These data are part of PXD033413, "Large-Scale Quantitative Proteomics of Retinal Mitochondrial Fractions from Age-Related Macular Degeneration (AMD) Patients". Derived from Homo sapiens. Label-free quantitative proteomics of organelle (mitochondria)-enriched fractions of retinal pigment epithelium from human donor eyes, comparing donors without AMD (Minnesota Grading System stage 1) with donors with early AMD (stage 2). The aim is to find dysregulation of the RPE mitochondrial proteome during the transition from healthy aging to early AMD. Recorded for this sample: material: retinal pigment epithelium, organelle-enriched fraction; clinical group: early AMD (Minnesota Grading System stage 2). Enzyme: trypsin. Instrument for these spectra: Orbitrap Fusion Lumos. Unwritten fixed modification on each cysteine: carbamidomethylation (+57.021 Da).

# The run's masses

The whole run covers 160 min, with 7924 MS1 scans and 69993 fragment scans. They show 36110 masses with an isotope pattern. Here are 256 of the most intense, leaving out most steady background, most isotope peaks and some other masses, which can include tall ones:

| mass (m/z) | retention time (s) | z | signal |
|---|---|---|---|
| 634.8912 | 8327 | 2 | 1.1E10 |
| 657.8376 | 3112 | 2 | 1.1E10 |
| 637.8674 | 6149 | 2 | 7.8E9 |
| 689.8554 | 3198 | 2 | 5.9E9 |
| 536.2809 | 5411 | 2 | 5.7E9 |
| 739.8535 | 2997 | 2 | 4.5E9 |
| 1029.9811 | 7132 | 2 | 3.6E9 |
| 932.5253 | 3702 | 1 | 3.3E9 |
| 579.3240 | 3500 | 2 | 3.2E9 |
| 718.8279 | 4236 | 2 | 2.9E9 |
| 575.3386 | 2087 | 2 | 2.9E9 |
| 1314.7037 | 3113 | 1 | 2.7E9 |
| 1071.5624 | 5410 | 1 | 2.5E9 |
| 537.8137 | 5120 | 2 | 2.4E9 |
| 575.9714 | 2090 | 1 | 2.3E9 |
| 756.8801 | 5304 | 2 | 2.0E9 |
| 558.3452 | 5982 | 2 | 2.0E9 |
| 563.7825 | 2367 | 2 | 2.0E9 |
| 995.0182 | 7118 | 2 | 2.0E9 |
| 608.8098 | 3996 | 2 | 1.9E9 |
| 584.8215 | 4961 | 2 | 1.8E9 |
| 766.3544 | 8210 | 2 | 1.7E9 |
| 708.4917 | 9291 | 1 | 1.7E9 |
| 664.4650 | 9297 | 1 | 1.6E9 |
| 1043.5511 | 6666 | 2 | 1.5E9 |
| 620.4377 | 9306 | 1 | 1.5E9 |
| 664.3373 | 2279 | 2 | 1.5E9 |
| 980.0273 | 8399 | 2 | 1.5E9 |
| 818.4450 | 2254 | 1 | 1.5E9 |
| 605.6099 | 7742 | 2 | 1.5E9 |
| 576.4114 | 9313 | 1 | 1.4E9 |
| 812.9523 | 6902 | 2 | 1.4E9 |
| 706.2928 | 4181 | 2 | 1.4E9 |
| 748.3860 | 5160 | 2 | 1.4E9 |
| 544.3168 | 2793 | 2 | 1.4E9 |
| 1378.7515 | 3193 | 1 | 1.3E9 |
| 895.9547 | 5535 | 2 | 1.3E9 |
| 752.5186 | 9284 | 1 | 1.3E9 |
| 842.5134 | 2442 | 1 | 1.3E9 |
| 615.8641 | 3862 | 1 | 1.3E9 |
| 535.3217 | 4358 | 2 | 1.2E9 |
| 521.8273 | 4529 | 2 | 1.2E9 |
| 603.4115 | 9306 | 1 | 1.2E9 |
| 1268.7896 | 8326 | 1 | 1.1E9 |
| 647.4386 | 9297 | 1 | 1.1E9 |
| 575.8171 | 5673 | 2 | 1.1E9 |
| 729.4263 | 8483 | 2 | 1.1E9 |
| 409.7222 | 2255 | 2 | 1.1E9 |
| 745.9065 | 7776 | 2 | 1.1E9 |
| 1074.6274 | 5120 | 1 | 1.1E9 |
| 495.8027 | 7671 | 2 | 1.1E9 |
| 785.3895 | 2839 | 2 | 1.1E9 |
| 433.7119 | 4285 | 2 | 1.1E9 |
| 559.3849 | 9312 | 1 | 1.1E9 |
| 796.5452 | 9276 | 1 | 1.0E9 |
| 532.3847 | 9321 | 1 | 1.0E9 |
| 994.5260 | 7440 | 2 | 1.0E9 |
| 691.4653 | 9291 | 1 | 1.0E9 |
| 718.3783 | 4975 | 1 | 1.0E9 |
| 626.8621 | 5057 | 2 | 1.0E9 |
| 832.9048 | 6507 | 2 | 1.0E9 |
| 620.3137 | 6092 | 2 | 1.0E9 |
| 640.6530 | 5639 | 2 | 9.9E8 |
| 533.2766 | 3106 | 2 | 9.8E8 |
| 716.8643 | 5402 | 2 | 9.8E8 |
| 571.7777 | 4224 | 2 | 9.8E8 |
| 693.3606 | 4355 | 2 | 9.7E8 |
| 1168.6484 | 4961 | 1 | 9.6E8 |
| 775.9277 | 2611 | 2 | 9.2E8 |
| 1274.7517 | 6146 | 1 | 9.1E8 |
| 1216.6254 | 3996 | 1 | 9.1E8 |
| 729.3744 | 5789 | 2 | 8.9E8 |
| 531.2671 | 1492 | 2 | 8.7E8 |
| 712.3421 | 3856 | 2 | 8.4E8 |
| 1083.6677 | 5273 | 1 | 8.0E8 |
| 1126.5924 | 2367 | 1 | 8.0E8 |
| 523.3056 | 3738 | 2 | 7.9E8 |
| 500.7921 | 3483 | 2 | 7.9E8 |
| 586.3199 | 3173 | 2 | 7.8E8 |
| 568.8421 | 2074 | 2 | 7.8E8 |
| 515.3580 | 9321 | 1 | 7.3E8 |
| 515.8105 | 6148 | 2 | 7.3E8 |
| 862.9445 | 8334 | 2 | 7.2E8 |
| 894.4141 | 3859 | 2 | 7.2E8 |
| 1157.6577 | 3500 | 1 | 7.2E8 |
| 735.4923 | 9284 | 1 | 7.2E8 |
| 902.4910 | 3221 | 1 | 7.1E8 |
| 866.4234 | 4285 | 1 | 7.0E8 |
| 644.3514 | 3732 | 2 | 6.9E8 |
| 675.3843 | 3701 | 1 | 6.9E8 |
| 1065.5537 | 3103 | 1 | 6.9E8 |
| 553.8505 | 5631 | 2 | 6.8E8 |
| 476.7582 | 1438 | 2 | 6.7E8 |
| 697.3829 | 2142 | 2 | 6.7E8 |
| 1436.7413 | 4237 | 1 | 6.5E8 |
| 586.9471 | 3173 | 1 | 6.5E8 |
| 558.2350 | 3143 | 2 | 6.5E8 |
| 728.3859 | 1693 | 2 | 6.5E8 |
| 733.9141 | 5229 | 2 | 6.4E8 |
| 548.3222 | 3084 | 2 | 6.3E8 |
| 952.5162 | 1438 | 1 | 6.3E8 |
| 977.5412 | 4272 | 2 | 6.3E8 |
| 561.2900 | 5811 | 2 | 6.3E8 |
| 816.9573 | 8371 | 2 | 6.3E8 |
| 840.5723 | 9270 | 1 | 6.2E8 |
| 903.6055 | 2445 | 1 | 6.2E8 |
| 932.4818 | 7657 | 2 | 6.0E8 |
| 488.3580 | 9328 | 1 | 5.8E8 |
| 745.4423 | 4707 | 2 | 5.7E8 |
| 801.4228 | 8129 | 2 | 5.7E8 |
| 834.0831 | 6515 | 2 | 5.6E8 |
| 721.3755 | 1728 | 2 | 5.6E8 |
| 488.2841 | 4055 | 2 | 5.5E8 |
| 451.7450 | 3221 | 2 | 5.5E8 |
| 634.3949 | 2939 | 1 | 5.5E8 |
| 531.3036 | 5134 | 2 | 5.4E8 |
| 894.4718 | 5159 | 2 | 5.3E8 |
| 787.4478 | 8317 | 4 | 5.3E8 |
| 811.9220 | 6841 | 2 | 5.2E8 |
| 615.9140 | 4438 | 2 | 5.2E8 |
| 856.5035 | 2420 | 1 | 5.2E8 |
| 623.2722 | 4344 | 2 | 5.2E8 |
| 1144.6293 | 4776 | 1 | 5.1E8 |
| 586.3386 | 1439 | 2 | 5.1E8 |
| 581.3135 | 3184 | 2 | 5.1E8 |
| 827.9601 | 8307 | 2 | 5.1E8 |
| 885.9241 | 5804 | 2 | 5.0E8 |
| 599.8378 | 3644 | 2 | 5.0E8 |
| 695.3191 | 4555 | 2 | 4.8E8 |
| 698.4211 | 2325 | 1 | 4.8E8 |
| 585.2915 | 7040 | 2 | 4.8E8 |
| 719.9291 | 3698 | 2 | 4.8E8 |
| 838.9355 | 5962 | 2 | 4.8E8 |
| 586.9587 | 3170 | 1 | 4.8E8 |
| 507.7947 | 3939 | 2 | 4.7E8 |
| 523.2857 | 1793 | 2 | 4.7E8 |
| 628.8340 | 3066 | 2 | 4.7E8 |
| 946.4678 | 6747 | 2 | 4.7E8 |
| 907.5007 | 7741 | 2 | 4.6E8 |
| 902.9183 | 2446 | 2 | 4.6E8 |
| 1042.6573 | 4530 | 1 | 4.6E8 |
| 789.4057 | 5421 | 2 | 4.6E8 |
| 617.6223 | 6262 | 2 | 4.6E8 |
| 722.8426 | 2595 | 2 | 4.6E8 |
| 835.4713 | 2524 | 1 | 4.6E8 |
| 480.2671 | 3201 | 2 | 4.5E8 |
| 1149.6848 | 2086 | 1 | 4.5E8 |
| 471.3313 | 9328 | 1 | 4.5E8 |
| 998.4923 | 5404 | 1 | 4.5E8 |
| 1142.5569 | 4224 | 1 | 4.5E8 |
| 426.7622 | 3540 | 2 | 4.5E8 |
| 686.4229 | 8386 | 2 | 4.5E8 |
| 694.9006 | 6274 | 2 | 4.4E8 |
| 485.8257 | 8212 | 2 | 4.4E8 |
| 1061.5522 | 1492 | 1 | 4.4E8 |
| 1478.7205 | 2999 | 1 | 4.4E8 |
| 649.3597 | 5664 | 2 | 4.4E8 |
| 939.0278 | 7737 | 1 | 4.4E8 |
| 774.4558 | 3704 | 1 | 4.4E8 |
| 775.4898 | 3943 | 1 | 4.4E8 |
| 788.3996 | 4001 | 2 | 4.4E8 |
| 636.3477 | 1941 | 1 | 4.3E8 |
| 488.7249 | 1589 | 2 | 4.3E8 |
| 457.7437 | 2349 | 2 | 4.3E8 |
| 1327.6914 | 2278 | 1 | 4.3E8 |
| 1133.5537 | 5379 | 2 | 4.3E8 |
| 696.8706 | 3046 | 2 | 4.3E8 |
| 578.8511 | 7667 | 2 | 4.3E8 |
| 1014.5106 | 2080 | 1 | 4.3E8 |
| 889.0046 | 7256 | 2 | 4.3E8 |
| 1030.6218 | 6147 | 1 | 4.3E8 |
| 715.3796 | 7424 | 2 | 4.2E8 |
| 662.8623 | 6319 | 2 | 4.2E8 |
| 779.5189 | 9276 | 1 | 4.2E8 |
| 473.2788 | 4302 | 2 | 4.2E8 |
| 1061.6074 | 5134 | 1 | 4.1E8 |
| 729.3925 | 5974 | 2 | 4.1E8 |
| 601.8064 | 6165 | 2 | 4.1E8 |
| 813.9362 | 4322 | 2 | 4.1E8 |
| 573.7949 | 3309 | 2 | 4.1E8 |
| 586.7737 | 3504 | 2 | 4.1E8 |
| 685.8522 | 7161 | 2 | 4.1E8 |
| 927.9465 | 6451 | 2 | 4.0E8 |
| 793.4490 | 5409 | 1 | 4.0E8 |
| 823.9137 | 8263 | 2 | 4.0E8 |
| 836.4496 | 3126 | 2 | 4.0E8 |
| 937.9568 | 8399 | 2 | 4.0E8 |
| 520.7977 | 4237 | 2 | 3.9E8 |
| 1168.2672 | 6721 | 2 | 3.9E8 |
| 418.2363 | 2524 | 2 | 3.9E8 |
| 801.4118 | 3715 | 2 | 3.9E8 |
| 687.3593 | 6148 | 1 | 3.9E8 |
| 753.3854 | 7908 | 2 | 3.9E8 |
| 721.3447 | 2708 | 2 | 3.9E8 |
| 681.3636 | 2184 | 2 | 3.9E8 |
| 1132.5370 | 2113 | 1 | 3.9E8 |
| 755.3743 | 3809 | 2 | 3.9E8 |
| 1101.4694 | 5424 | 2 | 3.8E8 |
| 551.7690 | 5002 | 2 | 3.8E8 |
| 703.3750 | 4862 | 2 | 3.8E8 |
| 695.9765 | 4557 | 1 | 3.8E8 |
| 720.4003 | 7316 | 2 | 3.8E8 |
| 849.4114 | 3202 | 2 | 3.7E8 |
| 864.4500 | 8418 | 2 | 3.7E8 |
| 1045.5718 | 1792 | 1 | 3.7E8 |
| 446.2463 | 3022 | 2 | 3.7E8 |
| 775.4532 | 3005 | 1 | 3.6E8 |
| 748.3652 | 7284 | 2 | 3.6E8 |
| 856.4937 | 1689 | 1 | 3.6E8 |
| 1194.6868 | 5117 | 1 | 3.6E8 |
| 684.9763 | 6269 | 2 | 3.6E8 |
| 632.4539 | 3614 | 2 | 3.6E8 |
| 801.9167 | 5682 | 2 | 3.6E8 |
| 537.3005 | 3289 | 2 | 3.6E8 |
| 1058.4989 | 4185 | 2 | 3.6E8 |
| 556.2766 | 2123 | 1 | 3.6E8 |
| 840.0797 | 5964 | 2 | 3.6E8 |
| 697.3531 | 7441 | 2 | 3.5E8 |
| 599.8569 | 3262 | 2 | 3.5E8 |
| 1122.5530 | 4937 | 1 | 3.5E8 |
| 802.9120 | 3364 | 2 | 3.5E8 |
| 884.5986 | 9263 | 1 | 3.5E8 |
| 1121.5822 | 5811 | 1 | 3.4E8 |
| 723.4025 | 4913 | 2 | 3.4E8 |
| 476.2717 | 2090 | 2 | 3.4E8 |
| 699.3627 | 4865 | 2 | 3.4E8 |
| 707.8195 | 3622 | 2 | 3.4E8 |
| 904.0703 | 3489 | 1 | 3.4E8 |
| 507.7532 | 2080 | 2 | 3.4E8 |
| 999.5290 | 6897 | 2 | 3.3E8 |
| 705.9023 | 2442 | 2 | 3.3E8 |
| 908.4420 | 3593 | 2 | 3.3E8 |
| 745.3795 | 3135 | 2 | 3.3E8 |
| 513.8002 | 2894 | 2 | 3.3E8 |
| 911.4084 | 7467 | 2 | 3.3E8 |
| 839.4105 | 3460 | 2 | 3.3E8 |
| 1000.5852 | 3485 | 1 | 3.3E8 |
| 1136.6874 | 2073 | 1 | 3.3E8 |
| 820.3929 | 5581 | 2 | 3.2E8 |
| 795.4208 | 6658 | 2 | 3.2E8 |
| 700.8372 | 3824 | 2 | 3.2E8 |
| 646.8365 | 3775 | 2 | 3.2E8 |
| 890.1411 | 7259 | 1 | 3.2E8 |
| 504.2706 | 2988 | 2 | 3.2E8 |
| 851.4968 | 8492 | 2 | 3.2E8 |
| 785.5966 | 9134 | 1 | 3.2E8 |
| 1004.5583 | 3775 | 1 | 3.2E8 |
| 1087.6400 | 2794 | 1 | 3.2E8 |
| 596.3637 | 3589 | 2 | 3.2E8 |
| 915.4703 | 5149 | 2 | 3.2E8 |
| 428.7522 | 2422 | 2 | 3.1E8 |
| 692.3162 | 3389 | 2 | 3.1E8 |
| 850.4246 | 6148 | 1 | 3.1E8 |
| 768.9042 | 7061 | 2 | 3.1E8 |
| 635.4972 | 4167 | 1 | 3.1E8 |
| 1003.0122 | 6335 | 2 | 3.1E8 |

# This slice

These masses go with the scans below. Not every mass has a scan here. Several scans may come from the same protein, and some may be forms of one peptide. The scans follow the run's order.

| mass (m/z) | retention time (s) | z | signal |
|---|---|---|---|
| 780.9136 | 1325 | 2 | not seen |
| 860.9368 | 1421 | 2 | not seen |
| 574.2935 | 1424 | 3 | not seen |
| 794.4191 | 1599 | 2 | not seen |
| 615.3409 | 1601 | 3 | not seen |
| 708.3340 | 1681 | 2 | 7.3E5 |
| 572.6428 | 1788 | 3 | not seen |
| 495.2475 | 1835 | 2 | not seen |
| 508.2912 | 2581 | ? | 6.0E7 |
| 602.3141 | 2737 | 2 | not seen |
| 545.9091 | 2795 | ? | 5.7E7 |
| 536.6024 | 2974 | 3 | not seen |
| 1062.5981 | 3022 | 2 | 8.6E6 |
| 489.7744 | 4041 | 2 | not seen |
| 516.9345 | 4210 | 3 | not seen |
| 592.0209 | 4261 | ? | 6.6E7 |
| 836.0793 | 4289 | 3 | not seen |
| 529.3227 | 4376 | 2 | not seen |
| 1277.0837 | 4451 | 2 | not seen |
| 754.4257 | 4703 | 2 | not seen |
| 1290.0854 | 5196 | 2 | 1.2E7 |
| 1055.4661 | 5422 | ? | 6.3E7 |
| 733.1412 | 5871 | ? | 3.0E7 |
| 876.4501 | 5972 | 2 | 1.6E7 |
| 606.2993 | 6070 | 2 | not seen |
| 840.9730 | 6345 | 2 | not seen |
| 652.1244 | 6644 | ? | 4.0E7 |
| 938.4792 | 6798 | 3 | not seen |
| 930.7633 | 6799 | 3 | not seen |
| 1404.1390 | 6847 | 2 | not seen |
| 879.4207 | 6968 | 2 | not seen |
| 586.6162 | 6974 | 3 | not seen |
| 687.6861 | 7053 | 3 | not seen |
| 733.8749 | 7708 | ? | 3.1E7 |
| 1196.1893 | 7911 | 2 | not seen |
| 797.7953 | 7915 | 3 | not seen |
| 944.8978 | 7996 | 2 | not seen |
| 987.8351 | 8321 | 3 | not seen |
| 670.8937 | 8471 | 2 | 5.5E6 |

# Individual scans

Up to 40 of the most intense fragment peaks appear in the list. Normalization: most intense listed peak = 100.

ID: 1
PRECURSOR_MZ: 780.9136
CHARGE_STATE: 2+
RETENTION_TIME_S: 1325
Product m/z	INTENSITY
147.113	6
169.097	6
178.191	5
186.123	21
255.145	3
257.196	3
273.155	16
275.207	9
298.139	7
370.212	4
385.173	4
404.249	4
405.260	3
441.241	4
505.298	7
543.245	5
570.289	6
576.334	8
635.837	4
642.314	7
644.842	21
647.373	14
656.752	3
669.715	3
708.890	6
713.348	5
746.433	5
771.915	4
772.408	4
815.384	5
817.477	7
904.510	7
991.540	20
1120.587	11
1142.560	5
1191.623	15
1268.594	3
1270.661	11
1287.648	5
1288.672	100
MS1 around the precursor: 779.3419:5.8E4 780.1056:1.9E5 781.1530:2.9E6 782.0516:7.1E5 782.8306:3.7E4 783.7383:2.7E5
Candidates:
* SGKPAESSAVAATEKK	99%
Protein: NADH dehydrogenase [ubiquinone] 1 alpha subcomplex subunit 7 (NDUFA7, O95182)
Identified fragments:
147.113 → y1
275.207 → y2
404.249 → y3
505.298 → y4
576.334 → y5
647.373 → y6
746.433 → y7
817.477 → y8
904.510 → y9
991.540 → y10
1120.587 → y11
1191.623 → y12
1288.672 → y13
644.842 → y13 2+
708.890 → y14 2+
273.155 → b3
370.212 → b4
441.241 → b5
570.289 → b6
815.384 → b9
257.196 → y2-H2O
1270.661 → y13-H2O
635.837 → y13-H2O 2+
255.145 → b3-H2O
1268.594 → b14-H2O
771.915 → parent-H2O 2+
772.408 → parent-NH3 2+
169.097 → internal PA
186.123 → internal GK
298.139 → internal PAE
385.173 → internal PAES

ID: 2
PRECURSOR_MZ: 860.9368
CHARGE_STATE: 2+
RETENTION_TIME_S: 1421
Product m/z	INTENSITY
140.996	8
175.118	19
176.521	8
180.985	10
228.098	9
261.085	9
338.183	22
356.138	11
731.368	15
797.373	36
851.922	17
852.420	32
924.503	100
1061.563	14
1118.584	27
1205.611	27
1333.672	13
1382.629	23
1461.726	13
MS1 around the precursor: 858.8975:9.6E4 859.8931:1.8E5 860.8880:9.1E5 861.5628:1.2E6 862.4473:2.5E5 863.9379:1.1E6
Candidates:
* KMQQSGHPWSGPKPR	99%
Protein: Peroxisomal bifunctional enzyme (EHHADH, Q08426)
Identified fragments:
175.118 → y1
924.503 → y8
1061.563 → y9
1118.584 → y10
1205.611 → y11
1333.672 → y12
1461.726 → y13
731.368 → y13 2+
797.373 → b7
852.420 → parent-NH3 2+

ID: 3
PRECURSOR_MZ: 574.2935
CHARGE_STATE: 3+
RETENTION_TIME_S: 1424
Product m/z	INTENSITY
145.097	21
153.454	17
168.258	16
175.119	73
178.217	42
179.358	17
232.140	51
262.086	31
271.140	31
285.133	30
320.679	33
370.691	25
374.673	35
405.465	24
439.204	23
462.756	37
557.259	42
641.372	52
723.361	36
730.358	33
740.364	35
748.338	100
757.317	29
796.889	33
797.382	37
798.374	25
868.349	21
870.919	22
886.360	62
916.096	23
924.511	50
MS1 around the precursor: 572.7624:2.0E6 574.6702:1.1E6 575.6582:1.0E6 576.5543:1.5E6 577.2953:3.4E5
Same neutral mass as scan 2, at another charge and at about the same time. Recurring here: scan 2's b7, y1 and y8.
Candidates:
* KMQQSGHPWSGPKPR	70%
Protein: Peroxisomal bifunctional enzyme (EHHADH, Q08426), if the peptide is right
Identified fragments:
175.119 → y1
641.372 → y6
924.511 → y8
462.756 → y8 2+
796.889 → y14 2+
797.382 → b7
439.204 → b8-NH3 2+

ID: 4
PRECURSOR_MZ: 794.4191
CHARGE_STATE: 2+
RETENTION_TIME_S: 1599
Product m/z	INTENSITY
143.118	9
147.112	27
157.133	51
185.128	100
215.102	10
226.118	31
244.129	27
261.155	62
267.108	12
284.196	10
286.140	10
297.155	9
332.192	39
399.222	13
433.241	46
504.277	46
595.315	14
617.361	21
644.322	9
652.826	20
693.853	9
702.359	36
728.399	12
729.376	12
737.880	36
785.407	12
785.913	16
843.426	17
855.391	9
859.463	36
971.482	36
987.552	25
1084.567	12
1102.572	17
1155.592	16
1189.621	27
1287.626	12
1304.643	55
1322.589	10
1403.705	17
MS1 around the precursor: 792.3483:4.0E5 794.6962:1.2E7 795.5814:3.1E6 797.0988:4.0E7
Candidates:
* IAVDSDKNQLATANK	99%
Protein: Peroxisomal bifunctional enzyme (EHHADH, Q08426)
Identified fragments:
147.112 → y1
261.155 → y2
332.192 → y3
433.241 → y4
504.277 → y5
617.361 → y6
859.463 → y8
987.552 → y9
1102.572 → y10
1189.621 → y11
595.315 → y11 2+
1304.643 → y12
652.826 → y12 2+
1403.705 → y13
702.359 → y13 2+
737.880 → y14 2+
185.128 → b2
284.196 → b3
399.222 → b4
729.376 → b7
843.426 → b8
971.482 → b9
1084.567 → b10
1155.592 → b11
244.129 → y2-NH3
728.399 → y7-NH3
1287.626 → y12-NH3
644.322 → y12-NH3 2+
693.853 → y13-NH3 2+
157.133 → a2
785.407 → parent-H2O 2+
785.913 → parent-NH3 2+
215.102 → internal VD
286.140 → internal AVD

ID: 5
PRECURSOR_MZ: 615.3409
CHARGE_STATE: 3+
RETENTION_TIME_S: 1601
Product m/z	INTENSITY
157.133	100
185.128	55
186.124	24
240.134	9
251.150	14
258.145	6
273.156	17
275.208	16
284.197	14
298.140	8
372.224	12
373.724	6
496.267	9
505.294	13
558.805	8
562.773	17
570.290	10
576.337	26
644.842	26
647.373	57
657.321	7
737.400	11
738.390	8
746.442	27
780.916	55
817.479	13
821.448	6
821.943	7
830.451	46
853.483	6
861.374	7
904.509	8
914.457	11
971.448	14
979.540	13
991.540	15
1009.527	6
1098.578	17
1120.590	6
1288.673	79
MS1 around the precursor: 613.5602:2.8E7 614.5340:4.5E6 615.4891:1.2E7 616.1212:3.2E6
Relative to scan 1, the neutral mass is about 283.19 Da heavier. The peaks in common include scan 1's y6, y7, y8, y9, y10, y11, y13 and y13 2+. Shifted by that mass: scan 1's b6 to 853.483 (b9 here), b9 to 1098.578 (b12 here).
Candidates:
* ALVSGKPAESSAVAATEKK	99%
Protein: NADH dehydrogenase [ubiquinone] 1 alpha subcomplex subunit 7 (NDUFA7, O95182)
Identified fragments:
275.208 → y2
505.294 → y4
576.337 → y5
647.373 → y6
746.442 → y7
373.724 → y7 2+
817.479 → y8
904.509 → y9
991.540 → y10
1120.590 → y11
1288.673 → y13
644.842 → y13 2+
737.400 → y15 2+
780.916 → y16 2+
830.451 → y17 2+
185.128 → b2
284.197 → b3
853.483 → b9
1098.578 → b12
821.448 → y17-H2O 2+
821.943 → y17-NH3 2+
1009.527 → b11-H2O
157.133 → a2
186.124 → internal GK
240.134 → internal EK-H2O
258.145 → internal EK
273.156 → internal SGK
298.140 → internal PAE
372.224 → internal VSGK

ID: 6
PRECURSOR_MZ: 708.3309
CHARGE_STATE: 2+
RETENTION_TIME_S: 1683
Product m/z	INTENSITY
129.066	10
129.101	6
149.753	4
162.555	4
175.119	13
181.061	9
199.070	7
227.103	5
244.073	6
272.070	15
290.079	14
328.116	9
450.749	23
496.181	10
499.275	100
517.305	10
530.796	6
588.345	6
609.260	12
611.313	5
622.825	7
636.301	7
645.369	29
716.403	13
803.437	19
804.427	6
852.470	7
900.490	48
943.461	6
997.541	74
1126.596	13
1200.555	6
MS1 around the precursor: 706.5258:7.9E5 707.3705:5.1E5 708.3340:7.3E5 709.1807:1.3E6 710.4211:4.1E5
Candidates:
* ECEPPSAGAAVTAR	99%
Protein: Endoplasmic reticulum junction formation protein lunapark (LNPK, Q9C0E8)
Identified fragments:
175.119 → y1
517.305 → y5
588.345 → y6
645.369 → y7
716.403 → y8
803.437 → y9
900.490 → y10
450.749 → y10 2+
997.541 → y11
499.275 → y11 2+
1126.596 → y12
290.079 → b2
272.070 → b2-H2O
129.066 → internal AG
227.103 → internal EP

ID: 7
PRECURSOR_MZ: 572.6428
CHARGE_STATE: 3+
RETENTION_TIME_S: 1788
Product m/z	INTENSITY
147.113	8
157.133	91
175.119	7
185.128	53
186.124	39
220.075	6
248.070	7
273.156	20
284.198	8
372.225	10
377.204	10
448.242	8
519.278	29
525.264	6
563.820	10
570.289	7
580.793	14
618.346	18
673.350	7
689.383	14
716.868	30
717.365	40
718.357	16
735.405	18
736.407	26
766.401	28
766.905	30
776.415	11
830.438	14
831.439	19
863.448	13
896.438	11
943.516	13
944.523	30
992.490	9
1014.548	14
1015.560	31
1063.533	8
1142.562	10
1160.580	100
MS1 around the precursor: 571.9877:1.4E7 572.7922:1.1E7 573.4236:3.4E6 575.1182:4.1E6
Relative to scan 5, the neutral mass is about 128.09 Da lighter. Shared peaks include scan 5's b2 and b3. Shifted by that mass: scan 5's y2 to 147.113 (y1 here), y4 to 377.204 (y3 here), y5 to 448.242 (y4 here), y6 to 519.278 (y5 here), y7 to 618.346 (y6 here).
Candidates:
* ALVSGKPAESSAVAATEK	99%
Protein: NADH dehydrogenase [ubiquinone] 1 alpha subcomplex subunit 7 (NDUFA7, O95182)
Identified fragments:
147.113 → y1
377.204 → y3
448.242 → y4
519.278 → y5
618.346 → y6
689.383 → y7
776.415 → y8
863.448 → y9
992.490 → y10
1063.533 → y11
1160.580 → y12
580.793 → y12 2+
673.350 → y14 2+
716.868 → y15 2+
766.401 → y16 2+
185.128 → b2
284.198 → b3
1142.562 → y12-H2O
157.133 → a2
186.124 → internal GK
273.156 → internal SGK
372.225 → internal VSGK
717.365 → y15 2+ isotope
766.905 → y16 2+ isotope

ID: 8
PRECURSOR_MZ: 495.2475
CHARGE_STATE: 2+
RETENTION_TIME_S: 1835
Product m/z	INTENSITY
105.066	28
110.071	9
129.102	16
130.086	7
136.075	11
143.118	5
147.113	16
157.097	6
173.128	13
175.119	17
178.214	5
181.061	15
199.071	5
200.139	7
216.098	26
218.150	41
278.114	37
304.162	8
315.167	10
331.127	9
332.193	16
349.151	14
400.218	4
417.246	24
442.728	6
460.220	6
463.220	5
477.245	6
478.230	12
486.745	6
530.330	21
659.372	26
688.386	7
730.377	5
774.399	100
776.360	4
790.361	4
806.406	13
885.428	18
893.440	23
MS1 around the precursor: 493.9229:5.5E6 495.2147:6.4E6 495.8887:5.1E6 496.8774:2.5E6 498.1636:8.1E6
Candidates:
* SQDEILER	99%
Protein: Peroxisomal bifunctional enzyme (EHHADH, Q08426)
Identified fragments:
175.119 → y1
304.162 → y2
417.246 → y3
530.330 → y4
659.372 → y5
774.399 → y6
216.098 → b2
331.127 → b3
400.218 → y3-NH3
885.428 → y7-NH3
442.728 → y7-H2O 2+
199.071 → b2-NH3

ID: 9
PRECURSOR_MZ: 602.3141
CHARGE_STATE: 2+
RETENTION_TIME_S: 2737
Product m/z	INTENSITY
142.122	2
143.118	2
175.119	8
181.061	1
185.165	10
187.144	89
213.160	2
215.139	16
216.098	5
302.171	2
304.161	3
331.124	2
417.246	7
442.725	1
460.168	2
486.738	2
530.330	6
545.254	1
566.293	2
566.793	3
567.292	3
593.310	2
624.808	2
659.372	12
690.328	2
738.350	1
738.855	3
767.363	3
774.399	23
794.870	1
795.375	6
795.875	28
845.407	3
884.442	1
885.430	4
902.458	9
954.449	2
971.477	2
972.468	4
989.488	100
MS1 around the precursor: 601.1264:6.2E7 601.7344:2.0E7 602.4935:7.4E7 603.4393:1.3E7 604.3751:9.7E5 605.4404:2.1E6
Relative to scan 8, the neutral mass is about 214.13 Da heavier. Shared peaks include scan 8's y1, y2, y3, y4, y5 and y6. Shifted by that mass: scan 8's b3 to 545.254 (b5 here).
Candidates:
* TISQDEILER	99%
Protein: Peroxisomal bifunctional enzyme (EHHADH, Q08426)
Identified fragments:
175.119 → y1
304.161 → y2
417.246 → y3
530.330 → y4
659.372 → y5
774.399 → y6
902.458 → y7
989.488 → y8
215.139 → b2
302.171 → b3
545.254 → b5
884.442 → y7-H2O
885.430 → y7-NH3
442.725 → y7-H2O 2+
971.477 → y8-H2O
972.468 → y8-NH3
486.738 → y8-NH3 2+
187.144 → a2
593.310 → parent-H2O 2+
216.098 → internal SQ
331.124 → internal SQD
460.168 → internal SQDE

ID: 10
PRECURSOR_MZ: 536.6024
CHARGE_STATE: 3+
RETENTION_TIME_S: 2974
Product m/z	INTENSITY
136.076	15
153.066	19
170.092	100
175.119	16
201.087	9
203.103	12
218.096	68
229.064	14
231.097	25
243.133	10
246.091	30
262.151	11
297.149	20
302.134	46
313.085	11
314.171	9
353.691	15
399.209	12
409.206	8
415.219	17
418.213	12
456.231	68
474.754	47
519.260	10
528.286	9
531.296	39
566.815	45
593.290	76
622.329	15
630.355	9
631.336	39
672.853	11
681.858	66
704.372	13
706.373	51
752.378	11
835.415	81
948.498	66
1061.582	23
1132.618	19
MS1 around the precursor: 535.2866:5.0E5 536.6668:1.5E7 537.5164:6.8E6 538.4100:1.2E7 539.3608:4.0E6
Candidates:
* NMTEALLELHGHSR	99%
Protein: Coronin-2B (CORO2B, Q9UQ03)
Identified fragments:
175.119 → y1
262.151 → y2
399.209 → y3
456.231 → y4
593.290 → y5
297.149 → y5 2+
706.373 → y6
353.691 → y6 2+
835.415 → y7
418.213 → y7 2+
948.498 → y8
474.754 → y8 2+
1061.582 → y9
531.296 → y9 2+
1132.618 → y10
566.815 → y10 2+
631.336 → y11 2+
681.858 → y12 2+
246.091 → b2
409.206 → y7-H2O 2+
622.329 → y11-H2O 2+
672.853 → y12-H2O 2+
229.064 → b2-NH3
218.096 → a2
201.087 → internal EA
203.103 → internal TE-CO
231.097 → internal TE
243.133 → internal LE
302.134 → internal TEA
314.171 → internal EAL
415.219 → internal TEAL

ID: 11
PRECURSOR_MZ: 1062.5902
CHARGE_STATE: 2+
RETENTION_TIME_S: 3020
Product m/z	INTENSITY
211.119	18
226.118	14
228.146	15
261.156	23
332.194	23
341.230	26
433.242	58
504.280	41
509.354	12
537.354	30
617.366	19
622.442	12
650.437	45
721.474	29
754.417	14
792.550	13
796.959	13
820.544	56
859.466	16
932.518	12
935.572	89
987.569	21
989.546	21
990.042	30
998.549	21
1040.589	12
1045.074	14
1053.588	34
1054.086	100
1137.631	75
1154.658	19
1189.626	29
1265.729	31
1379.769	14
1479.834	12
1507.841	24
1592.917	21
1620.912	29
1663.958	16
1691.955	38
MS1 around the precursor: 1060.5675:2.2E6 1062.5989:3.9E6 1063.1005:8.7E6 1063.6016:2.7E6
Against scan 4, this peptide measures about 536.34 Da heavier. Shared peaks include that scan's y2, y3, y4, y5, y6, y8, y9 and y11. Shifted by that mass: scan 4's b2 to 721.474 (b7 here), b3 to 820.544 (b8 here), b4 to 935.572 (b9 here), b7 to 1265.729 (b12 here), b8 to 1379.769 (b13 here).
Candidates:
* ARIPVIAVDSDKNQLATANK	99%
Protein: Peroxisomal bifunctional enzyme (EHHADH, Q08426)
Identified fragments:
261.156 → y2
332.194 → y3
433.242 → y4
504.280 → y5
617.366 → y6
859.466 → y8
987.569 → y9
1189.626 → y11
228.146 → b2
341.230 → b3
537.354 → b5
650.437 → b6
721.474 → b7
820.544 → b8
935.572 → b9
1137.631 → b11
1265.729 → b12
1379.769 → b13
1507.841 → b14
754.417 → b14 2+
1620.912 → b15
1691.955 → b16
932.518 → b18 2+
989.546 → b19 2+
211.119 → b2-NH3
509.354 → a5
622.442 → a6
792.550 → a8
1479.834 → a14
1592.917 → a15
1663.958 → a16
1053.588 → parent-H2O 2+
1054.086 → parent-NH3 2+
990.042 → b19 2+ isotope

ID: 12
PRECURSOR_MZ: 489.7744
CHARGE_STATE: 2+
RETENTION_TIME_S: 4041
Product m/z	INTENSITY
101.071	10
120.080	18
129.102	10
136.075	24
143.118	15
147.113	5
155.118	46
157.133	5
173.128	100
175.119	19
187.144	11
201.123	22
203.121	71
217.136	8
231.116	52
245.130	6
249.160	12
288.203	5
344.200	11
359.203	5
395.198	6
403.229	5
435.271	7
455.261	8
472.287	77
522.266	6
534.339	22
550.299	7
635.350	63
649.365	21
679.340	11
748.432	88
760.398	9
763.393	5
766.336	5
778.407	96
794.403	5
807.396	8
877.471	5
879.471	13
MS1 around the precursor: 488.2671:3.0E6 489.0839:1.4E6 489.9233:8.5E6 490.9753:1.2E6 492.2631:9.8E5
Candidates:
* VMLYPSRI	99%
Protein: Large ribosomal subunit protein eL33 (RPL35A, P18077)
Identified fragments:
288.203 → y2
472.287 → y4
635.350 → y5
748.432 → y6
879.471 → y7
231.116 → b2
344.200 → b3
455.261 → y4-NH3
203.121 → a2
217.136 → internal ML-CO
245.130 → internal ML
136.075 → imm(Y)

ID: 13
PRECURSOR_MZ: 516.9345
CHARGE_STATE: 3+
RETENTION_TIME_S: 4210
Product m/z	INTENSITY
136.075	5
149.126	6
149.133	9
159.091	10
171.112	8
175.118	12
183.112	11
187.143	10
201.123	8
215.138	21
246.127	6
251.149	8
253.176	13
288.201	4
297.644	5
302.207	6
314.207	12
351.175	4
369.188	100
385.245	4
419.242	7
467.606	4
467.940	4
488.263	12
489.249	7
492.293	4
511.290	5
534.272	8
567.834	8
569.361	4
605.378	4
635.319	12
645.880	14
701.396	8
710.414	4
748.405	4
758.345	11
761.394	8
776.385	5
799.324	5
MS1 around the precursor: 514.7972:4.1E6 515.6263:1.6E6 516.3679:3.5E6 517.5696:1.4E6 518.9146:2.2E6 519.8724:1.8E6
Candidates:
* IHLQLWD[Dehydrated]TAGQER	25%
* IHLQLWDT[Dehydrated]AGQER	15%
Protein: Ras-related protein Rab-27A (RAB27A, P51159), if the peptide is right
Identified fragments under the best match:
175.118 → y1
489.249 → y4
758.345 → y7
251.149 → b2
492.293 → b4
605.378 → b5
159.091 → imm(W)

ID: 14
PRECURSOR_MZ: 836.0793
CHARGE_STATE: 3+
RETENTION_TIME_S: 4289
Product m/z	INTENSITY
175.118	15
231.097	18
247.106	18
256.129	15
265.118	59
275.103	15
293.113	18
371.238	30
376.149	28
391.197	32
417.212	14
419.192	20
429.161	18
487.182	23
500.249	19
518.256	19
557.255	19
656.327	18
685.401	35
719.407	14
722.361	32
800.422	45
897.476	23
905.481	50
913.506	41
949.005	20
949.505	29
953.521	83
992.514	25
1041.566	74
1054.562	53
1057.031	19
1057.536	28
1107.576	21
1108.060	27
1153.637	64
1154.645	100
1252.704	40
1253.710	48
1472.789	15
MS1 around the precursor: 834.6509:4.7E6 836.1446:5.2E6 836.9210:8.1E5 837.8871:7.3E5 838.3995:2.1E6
Candidates:
* EYTESSPSEDKVIQLDTNVPVR	99%
Protein: Intermembrane lipid transfer protein VPS13A (VPS13A, Q96RL7)
Identified fragments:
175.118 → y1
371.238 → y3
685.401 → y6
800.422 → y7
913.506 → y8
1041.566 → y9
1154.645 → y10
1253.710 → y11
905.481 → y16 2+
949.005 → y17 2+
992.514 → y18 2+
1057.031 → y19 2+
1107.576 → y20 2+
293.113 → b2
275.103 → b2-H2O
376.149 → b3-H2O
265.118 → a2
231.097 → internal TE
429.161 → internal PSED
557.255 → internal PSEDK
656.327 → internal PSEDKV
949.505 → y17 2+ isotope
1057.536 → y19 2+ isotope
Probably mixed in: TPGYVVTPHTMNLLK, charge 2, m/z 835.95; its peaks: b3 256.129, b4 419.192, b5 518.256, y6 719.407, y8 953.521, y9 1054.562, y10 1153.637, y11 1252.704, y13 1472.789

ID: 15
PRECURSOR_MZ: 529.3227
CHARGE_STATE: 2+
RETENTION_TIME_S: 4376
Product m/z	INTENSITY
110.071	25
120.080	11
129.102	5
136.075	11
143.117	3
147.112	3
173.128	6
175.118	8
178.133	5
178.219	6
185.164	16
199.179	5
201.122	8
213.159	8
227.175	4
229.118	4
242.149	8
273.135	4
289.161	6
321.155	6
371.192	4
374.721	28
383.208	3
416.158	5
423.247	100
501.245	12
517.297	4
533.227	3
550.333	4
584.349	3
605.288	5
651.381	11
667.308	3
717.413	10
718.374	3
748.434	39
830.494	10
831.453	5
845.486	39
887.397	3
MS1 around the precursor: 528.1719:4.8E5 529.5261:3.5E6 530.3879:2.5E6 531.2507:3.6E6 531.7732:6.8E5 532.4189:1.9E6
Candidates:
* VLPPTVYLR	99%
Protein: Probable cysteine--tRNA ligase, mitochondrial (CARS2, Q9HA77)
Identified fragments:
175.118 → y1
550.333 → y4
651.381 → y5
748.434 → y6
374.721 → y6 2+
845.486 → y7
423.247 → y7 2+
213.159 → b2
185.164 → a2
173.128 → internal TV-CO
201.122 → internal TV
136.075 → imm(Y)

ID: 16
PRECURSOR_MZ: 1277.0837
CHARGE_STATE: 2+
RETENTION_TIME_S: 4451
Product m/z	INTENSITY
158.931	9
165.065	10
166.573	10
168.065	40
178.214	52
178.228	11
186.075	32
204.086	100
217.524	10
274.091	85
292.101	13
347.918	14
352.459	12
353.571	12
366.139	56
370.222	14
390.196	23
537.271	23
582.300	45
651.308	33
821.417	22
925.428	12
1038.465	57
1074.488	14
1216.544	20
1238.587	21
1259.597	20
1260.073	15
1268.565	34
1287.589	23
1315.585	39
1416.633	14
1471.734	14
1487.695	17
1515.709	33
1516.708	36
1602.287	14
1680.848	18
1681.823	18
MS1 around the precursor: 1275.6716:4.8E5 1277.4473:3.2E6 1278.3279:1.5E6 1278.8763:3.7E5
Candidates:
* NRVPDSCCINVTVGCGINFNEK	90%
Protein: CD63 antigen (CD63, P08962)
Identified fragments:
390.196 → y3
537.271 → y4
651.308 → y5
821.417 → y7
1038.465 → y9
1238.587 → y11
370.222 → b3
582.300 → b5
1216.544 → b10
1315.585 → b11
1416.633 → b12
1515.709 → b13
1287.589 → a11
1268.565 → parent-NH3 2+
1516.708 → b13 isotope

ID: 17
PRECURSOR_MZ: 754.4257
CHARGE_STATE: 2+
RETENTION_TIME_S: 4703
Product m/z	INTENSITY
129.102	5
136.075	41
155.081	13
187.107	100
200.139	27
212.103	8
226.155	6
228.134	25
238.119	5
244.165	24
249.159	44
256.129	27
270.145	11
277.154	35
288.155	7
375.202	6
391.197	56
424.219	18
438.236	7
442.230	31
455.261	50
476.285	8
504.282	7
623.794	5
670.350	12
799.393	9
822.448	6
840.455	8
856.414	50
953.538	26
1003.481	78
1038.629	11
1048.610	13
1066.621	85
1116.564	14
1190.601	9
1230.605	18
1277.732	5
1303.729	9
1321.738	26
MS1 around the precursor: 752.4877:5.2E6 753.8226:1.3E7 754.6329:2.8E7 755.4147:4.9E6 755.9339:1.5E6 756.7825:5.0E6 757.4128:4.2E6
Candidates:
* KGQGLTGPTLLPGTPA	90%
Protein: Peroxisomal bifunctional enzyme (EHHADH, Q08426)
Identified fragments:
187.107 → y2
288.155 → y3
442.230 → y5
840.455 → b9
953.538 → b10
1066.621 → b11
1321.738 → b14
270.145 → y3-H2O
424.219 → y5-H2O
822.448 → b9-H2O
1048.610 → b11-H2O
1303.729 → b14-H2O
1038.629 → a11
238.119 → internal TGP-H2O
256.129 → internal TGP

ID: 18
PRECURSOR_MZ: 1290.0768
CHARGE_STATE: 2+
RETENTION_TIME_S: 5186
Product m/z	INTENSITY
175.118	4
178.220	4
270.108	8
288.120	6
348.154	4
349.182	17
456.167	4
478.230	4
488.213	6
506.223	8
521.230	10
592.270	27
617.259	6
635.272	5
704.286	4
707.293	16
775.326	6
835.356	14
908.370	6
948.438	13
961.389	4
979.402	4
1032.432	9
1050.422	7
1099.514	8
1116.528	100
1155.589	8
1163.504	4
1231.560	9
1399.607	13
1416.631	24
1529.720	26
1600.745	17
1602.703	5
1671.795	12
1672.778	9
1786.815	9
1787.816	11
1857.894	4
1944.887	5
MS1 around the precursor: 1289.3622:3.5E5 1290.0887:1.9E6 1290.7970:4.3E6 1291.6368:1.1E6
Candidates:
* GTEFAESADAALQGDPALQDAGDSSR	99%
Protein: Glycophorin-C (GYPC, P04921)
Identified fragments:
175.118 → y1
349.182 → y3
521.230 → y5
592.270 → y6
707.293 → y7
835.356 → y8
948.438 → y9
1116.528 → y11
1231.560 → y12
1416.631 → y14
1529.720 → y15
1600.745 → y16
1671.795 → y17
1786.815 → y18
1944.887 → y20
288.120 → b3
506.223 → b5
635.272 → b6
908.370 → b9
979.402 → b10
1050.422 → b11
1163.504 → b12
1099.514 → y11-NH3
1399.607 → y14-NH3
270.108 → b3-H2O
488.213 → b5-H2O
617.259 → b6-H2O
704.286 → b7-H2O
775.326 → b8-H2O
961.389 → b10-H2O
1032.432 → b11-H2O
478.230 → a5
348.154 → internal EFA
1787.816 → y18 isotope

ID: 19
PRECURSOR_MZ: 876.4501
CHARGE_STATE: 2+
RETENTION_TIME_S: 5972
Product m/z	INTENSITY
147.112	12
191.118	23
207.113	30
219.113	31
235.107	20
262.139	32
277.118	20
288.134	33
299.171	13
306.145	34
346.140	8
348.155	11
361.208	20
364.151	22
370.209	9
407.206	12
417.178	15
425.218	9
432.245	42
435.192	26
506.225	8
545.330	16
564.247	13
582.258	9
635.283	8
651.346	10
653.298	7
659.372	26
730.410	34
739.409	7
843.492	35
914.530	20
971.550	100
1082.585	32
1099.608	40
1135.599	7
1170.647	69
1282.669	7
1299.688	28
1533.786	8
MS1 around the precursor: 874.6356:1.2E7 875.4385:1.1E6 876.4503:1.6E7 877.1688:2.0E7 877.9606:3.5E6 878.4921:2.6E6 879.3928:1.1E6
Candidates:
* FASFEAQGALANIAVDK	99%
Protein: HLA class II histocompatibility antigen, DR alpha chain (HLA-DRA, P01903)
Identified fragments:
147.112 → y1
262.139 → y2
361.208 → y3
432.245 → y4
545.330 → y5
659.372 → y6
730.410 → y7
843.492 → y8
914.530 → y9
971.550 → y10
1099.608 → y11
1170.647 → y12
1299.688 → y13
1533.786 → y15
219.113 → b2
306.145 → b3
582.258 → b5
653.298 → b6
1082.585 → y11-NH3
1282.669 → y13-NH3
288.134 → b3-H2O
564.247 → b5-H2O
635.283 → b6-H2O
191.118 → a2
207.113 → internal SF-CO
235.107 → internal SF
277.118 → internal FE
299.171 → internal LAN
346.140 → internal SFE-H2O
348.155 → internal FEA
364.151 → internal SFE
370.209 → internal QGAL

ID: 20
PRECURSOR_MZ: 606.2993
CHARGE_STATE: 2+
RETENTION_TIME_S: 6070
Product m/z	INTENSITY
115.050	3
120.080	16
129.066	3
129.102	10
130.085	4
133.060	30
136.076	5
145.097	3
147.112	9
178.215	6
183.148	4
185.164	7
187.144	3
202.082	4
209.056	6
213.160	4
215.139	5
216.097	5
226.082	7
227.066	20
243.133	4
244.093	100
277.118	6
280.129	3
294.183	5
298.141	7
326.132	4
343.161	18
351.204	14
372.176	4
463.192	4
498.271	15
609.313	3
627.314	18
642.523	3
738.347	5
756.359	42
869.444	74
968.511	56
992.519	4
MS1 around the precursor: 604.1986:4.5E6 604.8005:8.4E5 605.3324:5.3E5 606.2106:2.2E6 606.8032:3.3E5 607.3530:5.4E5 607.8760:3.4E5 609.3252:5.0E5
Candidates:
* DQVLEEFGFK	99%
Protein: Peroxisomal bifunctional enzyme (EHHADH, Q08426)
Identified fragments:
147.112 → y1
294.183 → y2
351.204 → y3
498.271 → y4
627.314 → y5
756.359 → y6
869.444 → y7
968.511 → y8
244.093 → b2
343.161 → b3
129.102 → y1-H2O
130.085 → y1-NH3
609.313 → y5-H2O
738.347 → y6-H2O
226.082 → b2-H2O
227.066 → b2-NH3
326.132 → b3-NH3
216.097 → a2
185.164 → internal VL-CO
213.160 → internal VL
215.139 → internal LE-CO
243.133 → internal LE
277.118 → internal EF
372.176 → internal LEE
120.080 → imm(F)

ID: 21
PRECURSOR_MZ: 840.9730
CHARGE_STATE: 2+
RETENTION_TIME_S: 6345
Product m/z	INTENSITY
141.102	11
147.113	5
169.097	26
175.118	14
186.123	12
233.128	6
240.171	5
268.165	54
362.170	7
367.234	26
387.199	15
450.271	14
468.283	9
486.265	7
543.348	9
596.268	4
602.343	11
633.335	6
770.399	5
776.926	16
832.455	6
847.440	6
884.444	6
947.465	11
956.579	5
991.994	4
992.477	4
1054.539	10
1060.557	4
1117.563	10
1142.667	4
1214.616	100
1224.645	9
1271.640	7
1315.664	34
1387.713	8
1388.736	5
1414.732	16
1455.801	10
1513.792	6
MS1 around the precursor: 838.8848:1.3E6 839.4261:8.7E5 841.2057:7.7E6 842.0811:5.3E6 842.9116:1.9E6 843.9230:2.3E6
Candidates:
* KPPGELLVSLEELEK	90%
Protein: Intermembrane lipid transfer protein VPS13A (VPS13A, Q96RL7)
Identified fragments:
147.113 → y1
847.440 → y7
1455.801 → y13
776.926 → y14 2+
832.455 → parent-NH3 2+

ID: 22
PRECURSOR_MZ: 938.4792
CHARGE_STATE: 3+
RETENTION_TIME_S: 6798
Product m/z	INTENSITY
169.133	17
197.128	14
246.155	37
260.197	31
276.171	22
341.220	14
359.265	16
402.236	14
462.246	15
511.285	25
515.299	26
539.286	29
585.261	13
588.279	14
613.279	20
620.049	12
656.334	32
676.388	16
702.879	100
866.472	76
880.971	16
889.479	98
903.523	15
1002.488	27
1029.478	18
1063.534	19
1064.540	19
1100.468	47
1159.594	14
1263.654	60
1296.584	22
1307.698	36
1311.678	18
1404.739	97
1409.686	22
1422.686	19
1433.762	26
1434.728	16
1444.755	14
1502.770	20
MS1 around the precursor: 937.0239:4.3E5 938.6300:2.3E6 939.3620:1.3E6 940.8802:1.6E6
Candidates:
* AALHS[Phospho]PVSEGAPVIPPSSGLPLPTPDAR	75%
* AALHSPVS[Phospho]EGAPVIPPSSGLPLPTPDAR	15%
Protein: Sphingosine kinase 2 (SPHK2, Q9NRA0)
Identified fragments under the best match:
246.155 → y2
656.334 → y6
866.472 → y8
1307.698 → y13
1404.739 → y14
702.879 → y14 2+
1100.468 → b11
1296.584 → b13
1409.686 → b14
462.246 → b5-H3PO4
1002.488 → b11-H3PO4
169.133 → internal PV-CO
197.128 → internal PV

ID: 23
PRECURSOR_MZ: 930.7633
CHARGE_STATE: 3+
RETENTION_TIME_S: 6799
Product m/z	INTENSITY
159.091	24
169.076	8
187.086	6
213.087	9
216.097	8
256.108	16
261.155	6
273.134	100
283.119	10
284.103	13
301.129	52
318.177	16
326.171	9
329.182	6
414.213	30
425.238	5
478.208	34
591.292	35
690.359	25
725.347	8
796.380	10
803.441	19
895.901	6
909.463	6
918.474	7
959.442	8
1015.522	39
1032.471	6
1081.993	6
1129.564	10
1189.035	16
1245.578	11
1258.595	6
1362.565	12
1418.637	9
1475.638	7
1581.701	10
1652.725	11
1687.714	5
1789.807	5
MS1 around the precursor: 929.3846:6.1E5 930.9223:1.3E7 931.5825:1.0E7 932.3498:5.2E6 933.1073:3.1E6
Candidates:
* NWISQLQMHAYCENPDIVLCGNK	99%
Protein: Ras-related protein Rab-27A (RAB27A, P51159)
Identified fragments:
261.155 → y2
318.177 → y3
478.208 → y4
591.292 → y5
690.359 → y6
803.441 → y7
918.474 → y8
1015.522 → y9
1129.564 → y10
1258.595 → y11
1418.637 → y12
1581.701 → y13
1652.725 → y14
1789.807 → y15
1189.035 → y20 2+
1245.578 → y21 2+
301.129 → b2
414.213 → b3
283.119 → b2-H2O
284.103 → b2-NH3
273.134 → a2
213.087 → internal PD
216.097 → internal SQ
326.171 → internal PDI
329.182 → internal ISQ
425.238 → internal PDIV
159.091 → imm(W)

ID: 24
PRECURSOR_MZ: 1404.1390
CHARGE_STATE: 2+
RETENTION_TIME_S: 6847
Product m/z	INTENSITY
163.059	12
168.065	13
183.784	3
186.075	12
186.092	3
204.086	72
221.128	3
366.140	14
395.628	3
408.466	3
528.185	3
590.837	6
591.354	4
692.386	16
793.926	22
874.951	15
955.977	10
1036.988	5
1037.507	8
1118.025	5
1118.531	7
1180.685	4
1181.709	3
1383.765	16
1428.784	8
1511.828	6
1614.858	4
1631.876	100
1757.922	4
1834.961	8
Candidates: unassigned

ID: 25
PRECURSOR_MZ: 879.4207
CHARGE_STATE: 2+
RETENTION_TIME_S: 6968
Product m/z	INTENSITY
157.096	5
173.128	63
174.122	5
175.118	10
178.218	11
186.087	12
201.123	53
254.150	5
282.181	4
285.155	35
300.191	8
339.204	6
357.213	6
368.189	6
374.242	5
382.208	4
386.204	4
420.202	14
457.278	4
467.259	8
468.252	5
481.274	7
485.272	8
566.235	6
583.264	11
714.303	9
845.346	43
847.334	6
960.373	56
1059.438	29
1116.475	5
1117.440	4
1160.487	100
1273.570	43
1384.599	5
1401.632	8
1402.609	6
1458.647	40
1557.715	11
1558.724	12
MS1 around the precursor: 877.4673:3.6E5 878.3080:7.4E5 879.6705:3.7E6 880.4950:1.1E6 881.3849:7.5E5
Candidates:
* TVVGQITVDMMYGGMR	99%
Protein: Citrate synthase, mitochondrial (CS, O75390)
Identified fragments:
175.118 → y1
420.202 → y4
583.264 → y5
714.303 → y6
845.346 → y7
960.373 → y8
1059.438 → y9
1160.487 → y10
1273.570 → y11
1401.632 → y12
1458.647 → y13
1557.715 → y14
201.123 → b2
300.191 → b3
357.213 → b4
485.272 → b5
566.235 → y5-NH3
1384.599 → y12-NH3
282.181 → b3-H2O
339.204 → b4-H2O
467.259 → b5-H2O
173.128 → a2
457.278 → a5
157.096 → internal VG
186.087 → internal GQ
285.155 → internal VGQ
1558.724 → y14 isotope

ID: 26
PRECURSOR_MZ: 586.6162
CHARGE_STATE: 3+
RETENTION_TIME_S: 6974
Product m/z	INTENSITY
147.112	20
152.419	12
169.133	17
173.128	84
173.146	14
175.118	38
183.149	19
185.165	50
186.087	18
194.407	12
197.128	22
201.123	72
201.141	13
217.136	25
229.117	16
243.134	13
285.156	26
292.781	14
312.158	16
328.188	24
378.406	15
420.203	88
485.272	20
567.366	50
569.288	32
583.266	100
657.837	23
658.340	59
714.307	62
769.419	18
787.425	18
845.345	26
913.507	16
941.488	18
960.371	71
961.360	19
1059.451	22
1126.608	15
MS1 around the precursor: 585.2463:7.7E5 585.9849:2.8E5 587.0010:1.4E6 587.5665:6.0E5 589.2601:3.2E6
Same neutral mass as scan 25, at another charge and at about the same time. Recurring here: scan 25's b5, y1, y4, y5, y6, y7, y8 and y9.
Candidates:
* TVVGQITVDMMYGGMR	99%
Protein: Citrate synthase, mitochondrial (CS, O75390)
Identified fragments:
175.118 → y1
420.203 → y4
583.266 → y5
714.307 → y6
845.345 → y7
960.371 → y8
1059.451 → y9
201.123 → b2
485.272 → b5
913.507 → b9
173.128 → a2
186.087 → internal GQ
285.156 → internal VGQ

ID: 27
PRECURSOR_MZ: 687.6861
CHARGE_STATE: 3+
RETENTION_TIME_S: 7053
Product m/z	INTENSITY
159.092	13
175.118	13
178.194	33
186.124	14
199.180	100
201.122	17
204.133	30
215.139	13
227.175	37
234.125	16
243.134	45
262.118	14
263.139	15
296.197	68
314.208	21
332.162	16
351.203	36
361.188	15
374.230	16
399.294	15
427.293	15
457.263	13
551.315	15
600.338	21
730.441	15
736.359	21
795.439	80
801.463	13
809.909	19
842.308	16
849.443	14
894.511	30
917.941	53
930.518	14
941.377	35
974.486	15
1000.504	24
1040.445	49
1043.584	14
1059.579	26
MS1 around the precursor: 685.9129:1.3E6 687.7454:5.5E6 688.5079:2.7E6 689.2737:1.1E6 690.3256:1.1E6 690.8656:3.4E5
Candidates:
* ILSENVDCHVVPFSLFGK	99%
Protein: Palmitoyl thioesterase CPT1C (CPT1C, Q8TCG5)
Identified fragments:
204.133 → y2
351.203 → y3
551.315 → y5
795.439 → y7
894.511 → y8
809.909 → y14 2+
917.941 → y16 2+
974.486 → y17 2+
227.175 → b2
314.208 → b3
186.124 → y2-H2O
296.197 → b3-H2O
199.180 → a2
201.122 → internal LS
332.162 → internal PFS

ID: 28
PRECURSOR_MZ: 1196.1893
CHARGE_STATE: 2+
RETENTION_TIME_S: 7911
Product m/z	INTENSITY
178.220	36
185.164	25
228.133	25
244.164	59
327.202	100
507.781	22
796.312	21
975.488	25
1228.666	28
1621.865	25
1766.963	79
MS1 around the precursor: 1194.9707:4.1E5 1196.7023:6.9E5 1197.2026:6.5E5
Candidates:
* VINLGKPLTNLGTATLNIQWPK	60%
Protein: Integrin alpha-6 (ITGA6, P23229), if the peptide is right
Identified fragments:
244.164 → y2
1228.666 → y11
1766.963 → y16
327.202 → b3
185.164 → a2
228.133 → internal IN

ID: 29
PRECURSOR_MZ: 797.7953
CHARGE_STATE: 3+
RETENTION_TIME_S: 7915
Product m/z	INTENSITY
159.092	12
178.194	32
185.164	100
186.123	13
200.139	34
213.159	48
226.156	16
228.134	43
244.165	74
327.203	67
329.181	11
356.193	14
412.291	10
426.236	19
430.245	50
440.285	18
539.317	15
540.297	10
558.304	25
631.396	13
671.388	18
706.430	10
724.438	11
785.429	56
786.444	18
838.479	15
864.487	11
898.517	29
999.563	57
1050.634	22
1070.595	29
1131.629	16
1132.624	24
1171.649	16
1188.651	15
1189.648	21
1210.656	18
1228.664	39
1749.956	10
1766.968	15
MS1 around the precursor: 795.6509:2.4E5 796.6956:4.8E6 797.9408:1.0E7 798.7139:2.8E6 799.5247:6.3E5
Candidates:
* VINLGKPLTNLGTATLNIQWPK	99%
Protein: Integrin alpha-6 (ITGA6, P23229)
Identified fragments:
244.165 → y2
430.245 → y3
558.304 → y4
671.388 → y5
785.429 → y6
898.517 → y7
999.563 → y8
1070.595 → y9
1171.649 → y10
1228.664 → y11
1766.968 → y16
213.159 → b2
327.203 → b3
440.285 → b4
1050.634 → b10
226.156 → y2-H2O
540.297 → y4-H2O
1210.656 → y11-H2O
1749.956 → y16-NH3
185.164 → a2
412.291 → a4
186.123 → internal GK
200.139 → internal IN-CO
228.134 → internal IN
329.181 → internal LTN
356.193 → internal NIQ
426.236 → internal PLTN
539.317 → internal PLTNL
159.092 → imm(W)

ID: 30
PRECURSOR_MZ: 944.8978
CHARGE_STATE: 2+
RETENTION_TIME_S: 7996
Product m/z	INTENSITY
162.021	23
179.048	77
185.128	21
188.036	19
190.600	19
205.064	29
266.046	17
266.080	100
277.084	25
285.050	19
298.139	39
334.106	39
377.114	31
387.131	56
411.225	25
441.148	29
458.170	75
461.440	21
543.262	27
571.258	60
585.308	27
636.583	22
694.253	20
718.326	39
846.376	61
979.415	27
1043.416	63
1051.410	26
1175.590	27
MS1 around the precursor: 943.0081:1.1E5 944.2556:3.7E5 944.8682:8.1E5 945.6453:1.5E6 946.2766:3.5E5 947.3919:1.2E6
Candidates: unidentified

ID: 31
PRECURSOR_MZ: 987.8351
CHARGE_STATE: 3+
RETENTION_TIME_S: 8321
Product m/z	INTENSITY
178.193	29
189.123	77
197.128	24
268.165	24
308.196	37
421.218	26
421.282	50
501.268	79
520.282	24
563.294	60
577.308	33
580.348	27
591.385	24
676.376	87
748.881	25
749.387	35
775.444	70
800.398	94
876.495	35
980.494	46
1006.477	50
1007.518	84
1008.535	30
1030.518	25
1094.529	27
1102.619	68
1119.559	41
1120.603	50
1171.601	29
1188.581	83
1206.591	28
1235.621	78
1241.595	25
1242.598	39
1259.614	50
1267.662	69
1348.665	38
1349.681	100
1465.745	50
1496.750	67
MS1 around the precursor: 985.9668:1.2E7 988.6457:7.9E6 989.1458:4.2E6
Candidates:
* AALPSHVVTMLDNFPTNLHPMSQLSAAV	90%
Protein: Citrate synthase, mitochondrial (CS, O75390)
Identified fragments:
189.123 → y2
1465.745 → y14
577.308 → b6
676.376 → b7
775.444 → b8
876.495 → b9
1007.518 → b10
1120.603 → b11
1349.681 → b13
1496.750 → b14
748.881 → b14 2+
1102.619 → b11-H2O
1242.598 → b23-H2O 2+
421.218 → internal PSHV
563.294 → internal PTNLH
749.387 → b14 2+ isotope

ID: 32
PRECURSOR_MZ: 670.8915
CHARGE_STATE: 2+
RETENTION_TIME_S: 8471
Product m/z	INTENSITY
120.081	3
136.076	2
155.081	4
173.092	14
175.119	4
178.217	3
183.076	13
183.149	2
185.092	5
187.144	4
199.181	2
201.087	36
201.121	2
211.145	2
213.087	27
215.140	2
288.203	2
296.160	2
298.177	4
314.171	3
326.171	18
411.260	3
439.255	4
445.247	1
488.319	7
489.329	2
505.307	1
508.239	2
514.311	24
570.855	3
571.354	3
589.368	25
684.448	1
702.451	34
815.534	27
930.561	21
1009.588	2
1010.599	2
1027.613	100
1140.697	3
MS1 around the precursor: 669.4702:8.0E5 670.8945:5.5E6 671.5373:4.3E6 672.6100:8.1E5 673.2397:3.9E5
Candidates:
* EALPDILTSIIR	99%
Protein: Lon protease homolog 2, peroxisomal (LONP2, Q86WA8)
Identified fragments:
175.119 → y1
288.203 → y2
488.319 → y4
589.368 → y5
702.451 → y6
815.534 → y7
930.561 → y8
1027.613 → y9
514.311 → y9 2+
1140.697 → y10
570.855 → y10 2+
201.087 → b2
314.171 → b3
571.354 → y5-H2O
505.307 → y9-H2O 2+
183.076 → b2-H2O
296.160 → b3-H2O
508.239 → b5-H2O
173.092 → a2
183.149 → internal LP-CO
185.092 → internal PD-CO
187.144 → internal LT-CO
201.121 → internal SI
211.145 → internal LP
213.087 → internal PD
215.140 → internal LT
326.171 → internal LPD
439.255 → internal LPDI

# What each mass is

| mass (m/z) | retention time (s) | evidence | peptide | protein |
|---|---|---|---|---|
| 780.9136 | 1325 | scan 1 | SGKPAESSAVAATEKK | NDUFA7 |
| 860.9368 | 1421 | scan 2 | KMQQSGHPWSGPKPR | EHHADH |
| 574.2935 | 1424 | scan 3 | KMQQSGHPWSGPKPR (uncertain) | EHHADH, if the peptide is right |
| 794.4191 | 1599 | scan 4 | IAVDSDKNQLATANK | EHHADH |
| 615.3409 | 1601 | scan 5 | ALVSGKPAESSAVAATEKK | NDUFA7 |
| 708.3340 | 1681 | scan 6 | ECEPPSAGAAVTAR | LNPK |
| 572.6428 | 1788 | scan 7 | ALVSGKPAESSAVAATEK | NDUFA7 |
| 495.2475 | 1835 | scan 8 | SQDEILER | EHHADH |
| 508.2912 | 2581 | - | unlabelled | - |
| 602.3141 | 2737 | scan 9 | TISQDEILER | EHHADH |
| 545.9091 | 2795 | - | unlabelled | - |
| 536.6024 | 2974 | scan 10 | NMTEALLELHGHSR | CORO2B |
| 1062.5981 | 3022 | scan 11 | ARIPVIAVDSDKNQLATANK | EHHADH |
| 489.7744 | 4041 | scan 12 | VMLYPSRI | RPL35A |
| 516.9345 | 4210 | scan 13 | IHLQLWD[Dehydrated]TAGQER (only a guess) | RAB27A, if the peptide is right |
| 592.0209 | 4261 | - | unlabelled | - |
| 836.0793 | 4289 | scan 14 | EYTESSPSEDKVIQLDTNVPVR | VPS13A |
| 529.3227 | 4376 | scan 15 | VLPPTVYLR | CARS2 |
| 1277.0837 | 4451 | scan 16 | NRVPDSCCINVTVGCGINFNEK | CD63 |
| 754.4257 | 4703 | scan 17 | KGQGLTGPTLLPGTPA | EHHADH |
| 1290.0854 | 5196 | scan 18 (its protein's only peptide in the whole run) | GTEFAESADAALQGDPALQDAGDSSR | GYPC (rests on one peptide) |
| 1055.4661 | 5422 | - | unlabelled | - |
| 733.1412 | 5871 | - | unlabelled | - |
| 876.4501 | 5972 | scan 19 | FASFEAQGALANIAVDK | HLA-DRA |
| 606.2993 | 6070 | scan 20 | DQVLEEFGFK | EHHADH |
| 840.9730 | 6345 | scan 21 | KPPGELLVSLEELEK | VPS13A |
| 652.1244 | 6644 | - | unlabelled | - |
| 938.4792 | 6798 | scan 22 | AALHS[Phospho]PVSEGAPVIPPSSGLPLPTPDAR (site uncertain) | SPHK2 |
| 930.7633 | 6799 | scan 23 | NWISQLQMHAYCENPDIVLCGNK | RAB27A |
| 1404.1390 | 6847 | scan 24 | unlabelled | - |
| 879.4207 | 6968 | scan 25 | TVVGQITVDMMYGGMR | CS |
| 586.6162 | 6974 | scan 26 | TVVGQITVDMMYGGMR | CS |
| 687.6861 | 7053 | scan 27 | ILSENVDCHVVPFSLFGK | CPT1C |
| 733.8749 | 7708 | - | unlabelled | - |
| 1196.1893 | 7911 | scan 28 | VINLGKPLTNLGTATLNIQWPK (uncertain) | ITGA6, if the peptide is right |
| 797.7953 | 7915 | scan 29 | VINLGKPLTNLGTATLNIQWPK | ITGA6 |
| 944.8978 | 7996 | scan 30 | unlabelled | - |
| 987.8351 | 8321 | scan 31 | AALPSHVVTMLDNFPTNLHPMSQLSAAV | CS |
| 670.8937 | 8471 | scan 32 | EALPDILTSIIR | LONP2 |

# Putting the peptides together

- Scans 1, 5 and 7: 3 peptides of NADH dehydrogenase [ubiquinone] 1 alpha subcomplex subunit 7 (NDUFA7, O95182). These scans cover residues 75-93 of its 113 residues.
- Scans 2, 4, 8, 9, 11, 17 and 20: 7 peptides of Peroxisomal bifunctional enzyme (EHHADH, Q08426). These scans cover residues 319-338, 350-364, 506-515, 535-550 and 613-622 of its 723 residues. Scan 3 may belong here too.
- Scans 14 and 21: 2 peptides of Intermembrane lipid transfer protein VPS13A (VPS13A, Q96RL7). These scans cover residues 377-391 and 2583-2604 of its 3174 residues.
- Scans 25, 26 and 31: 2 peptides of Citrate synthase, mitochondrial (CS, O75390). These scans cover residues 58-73 and 145-172 of its 466 residues.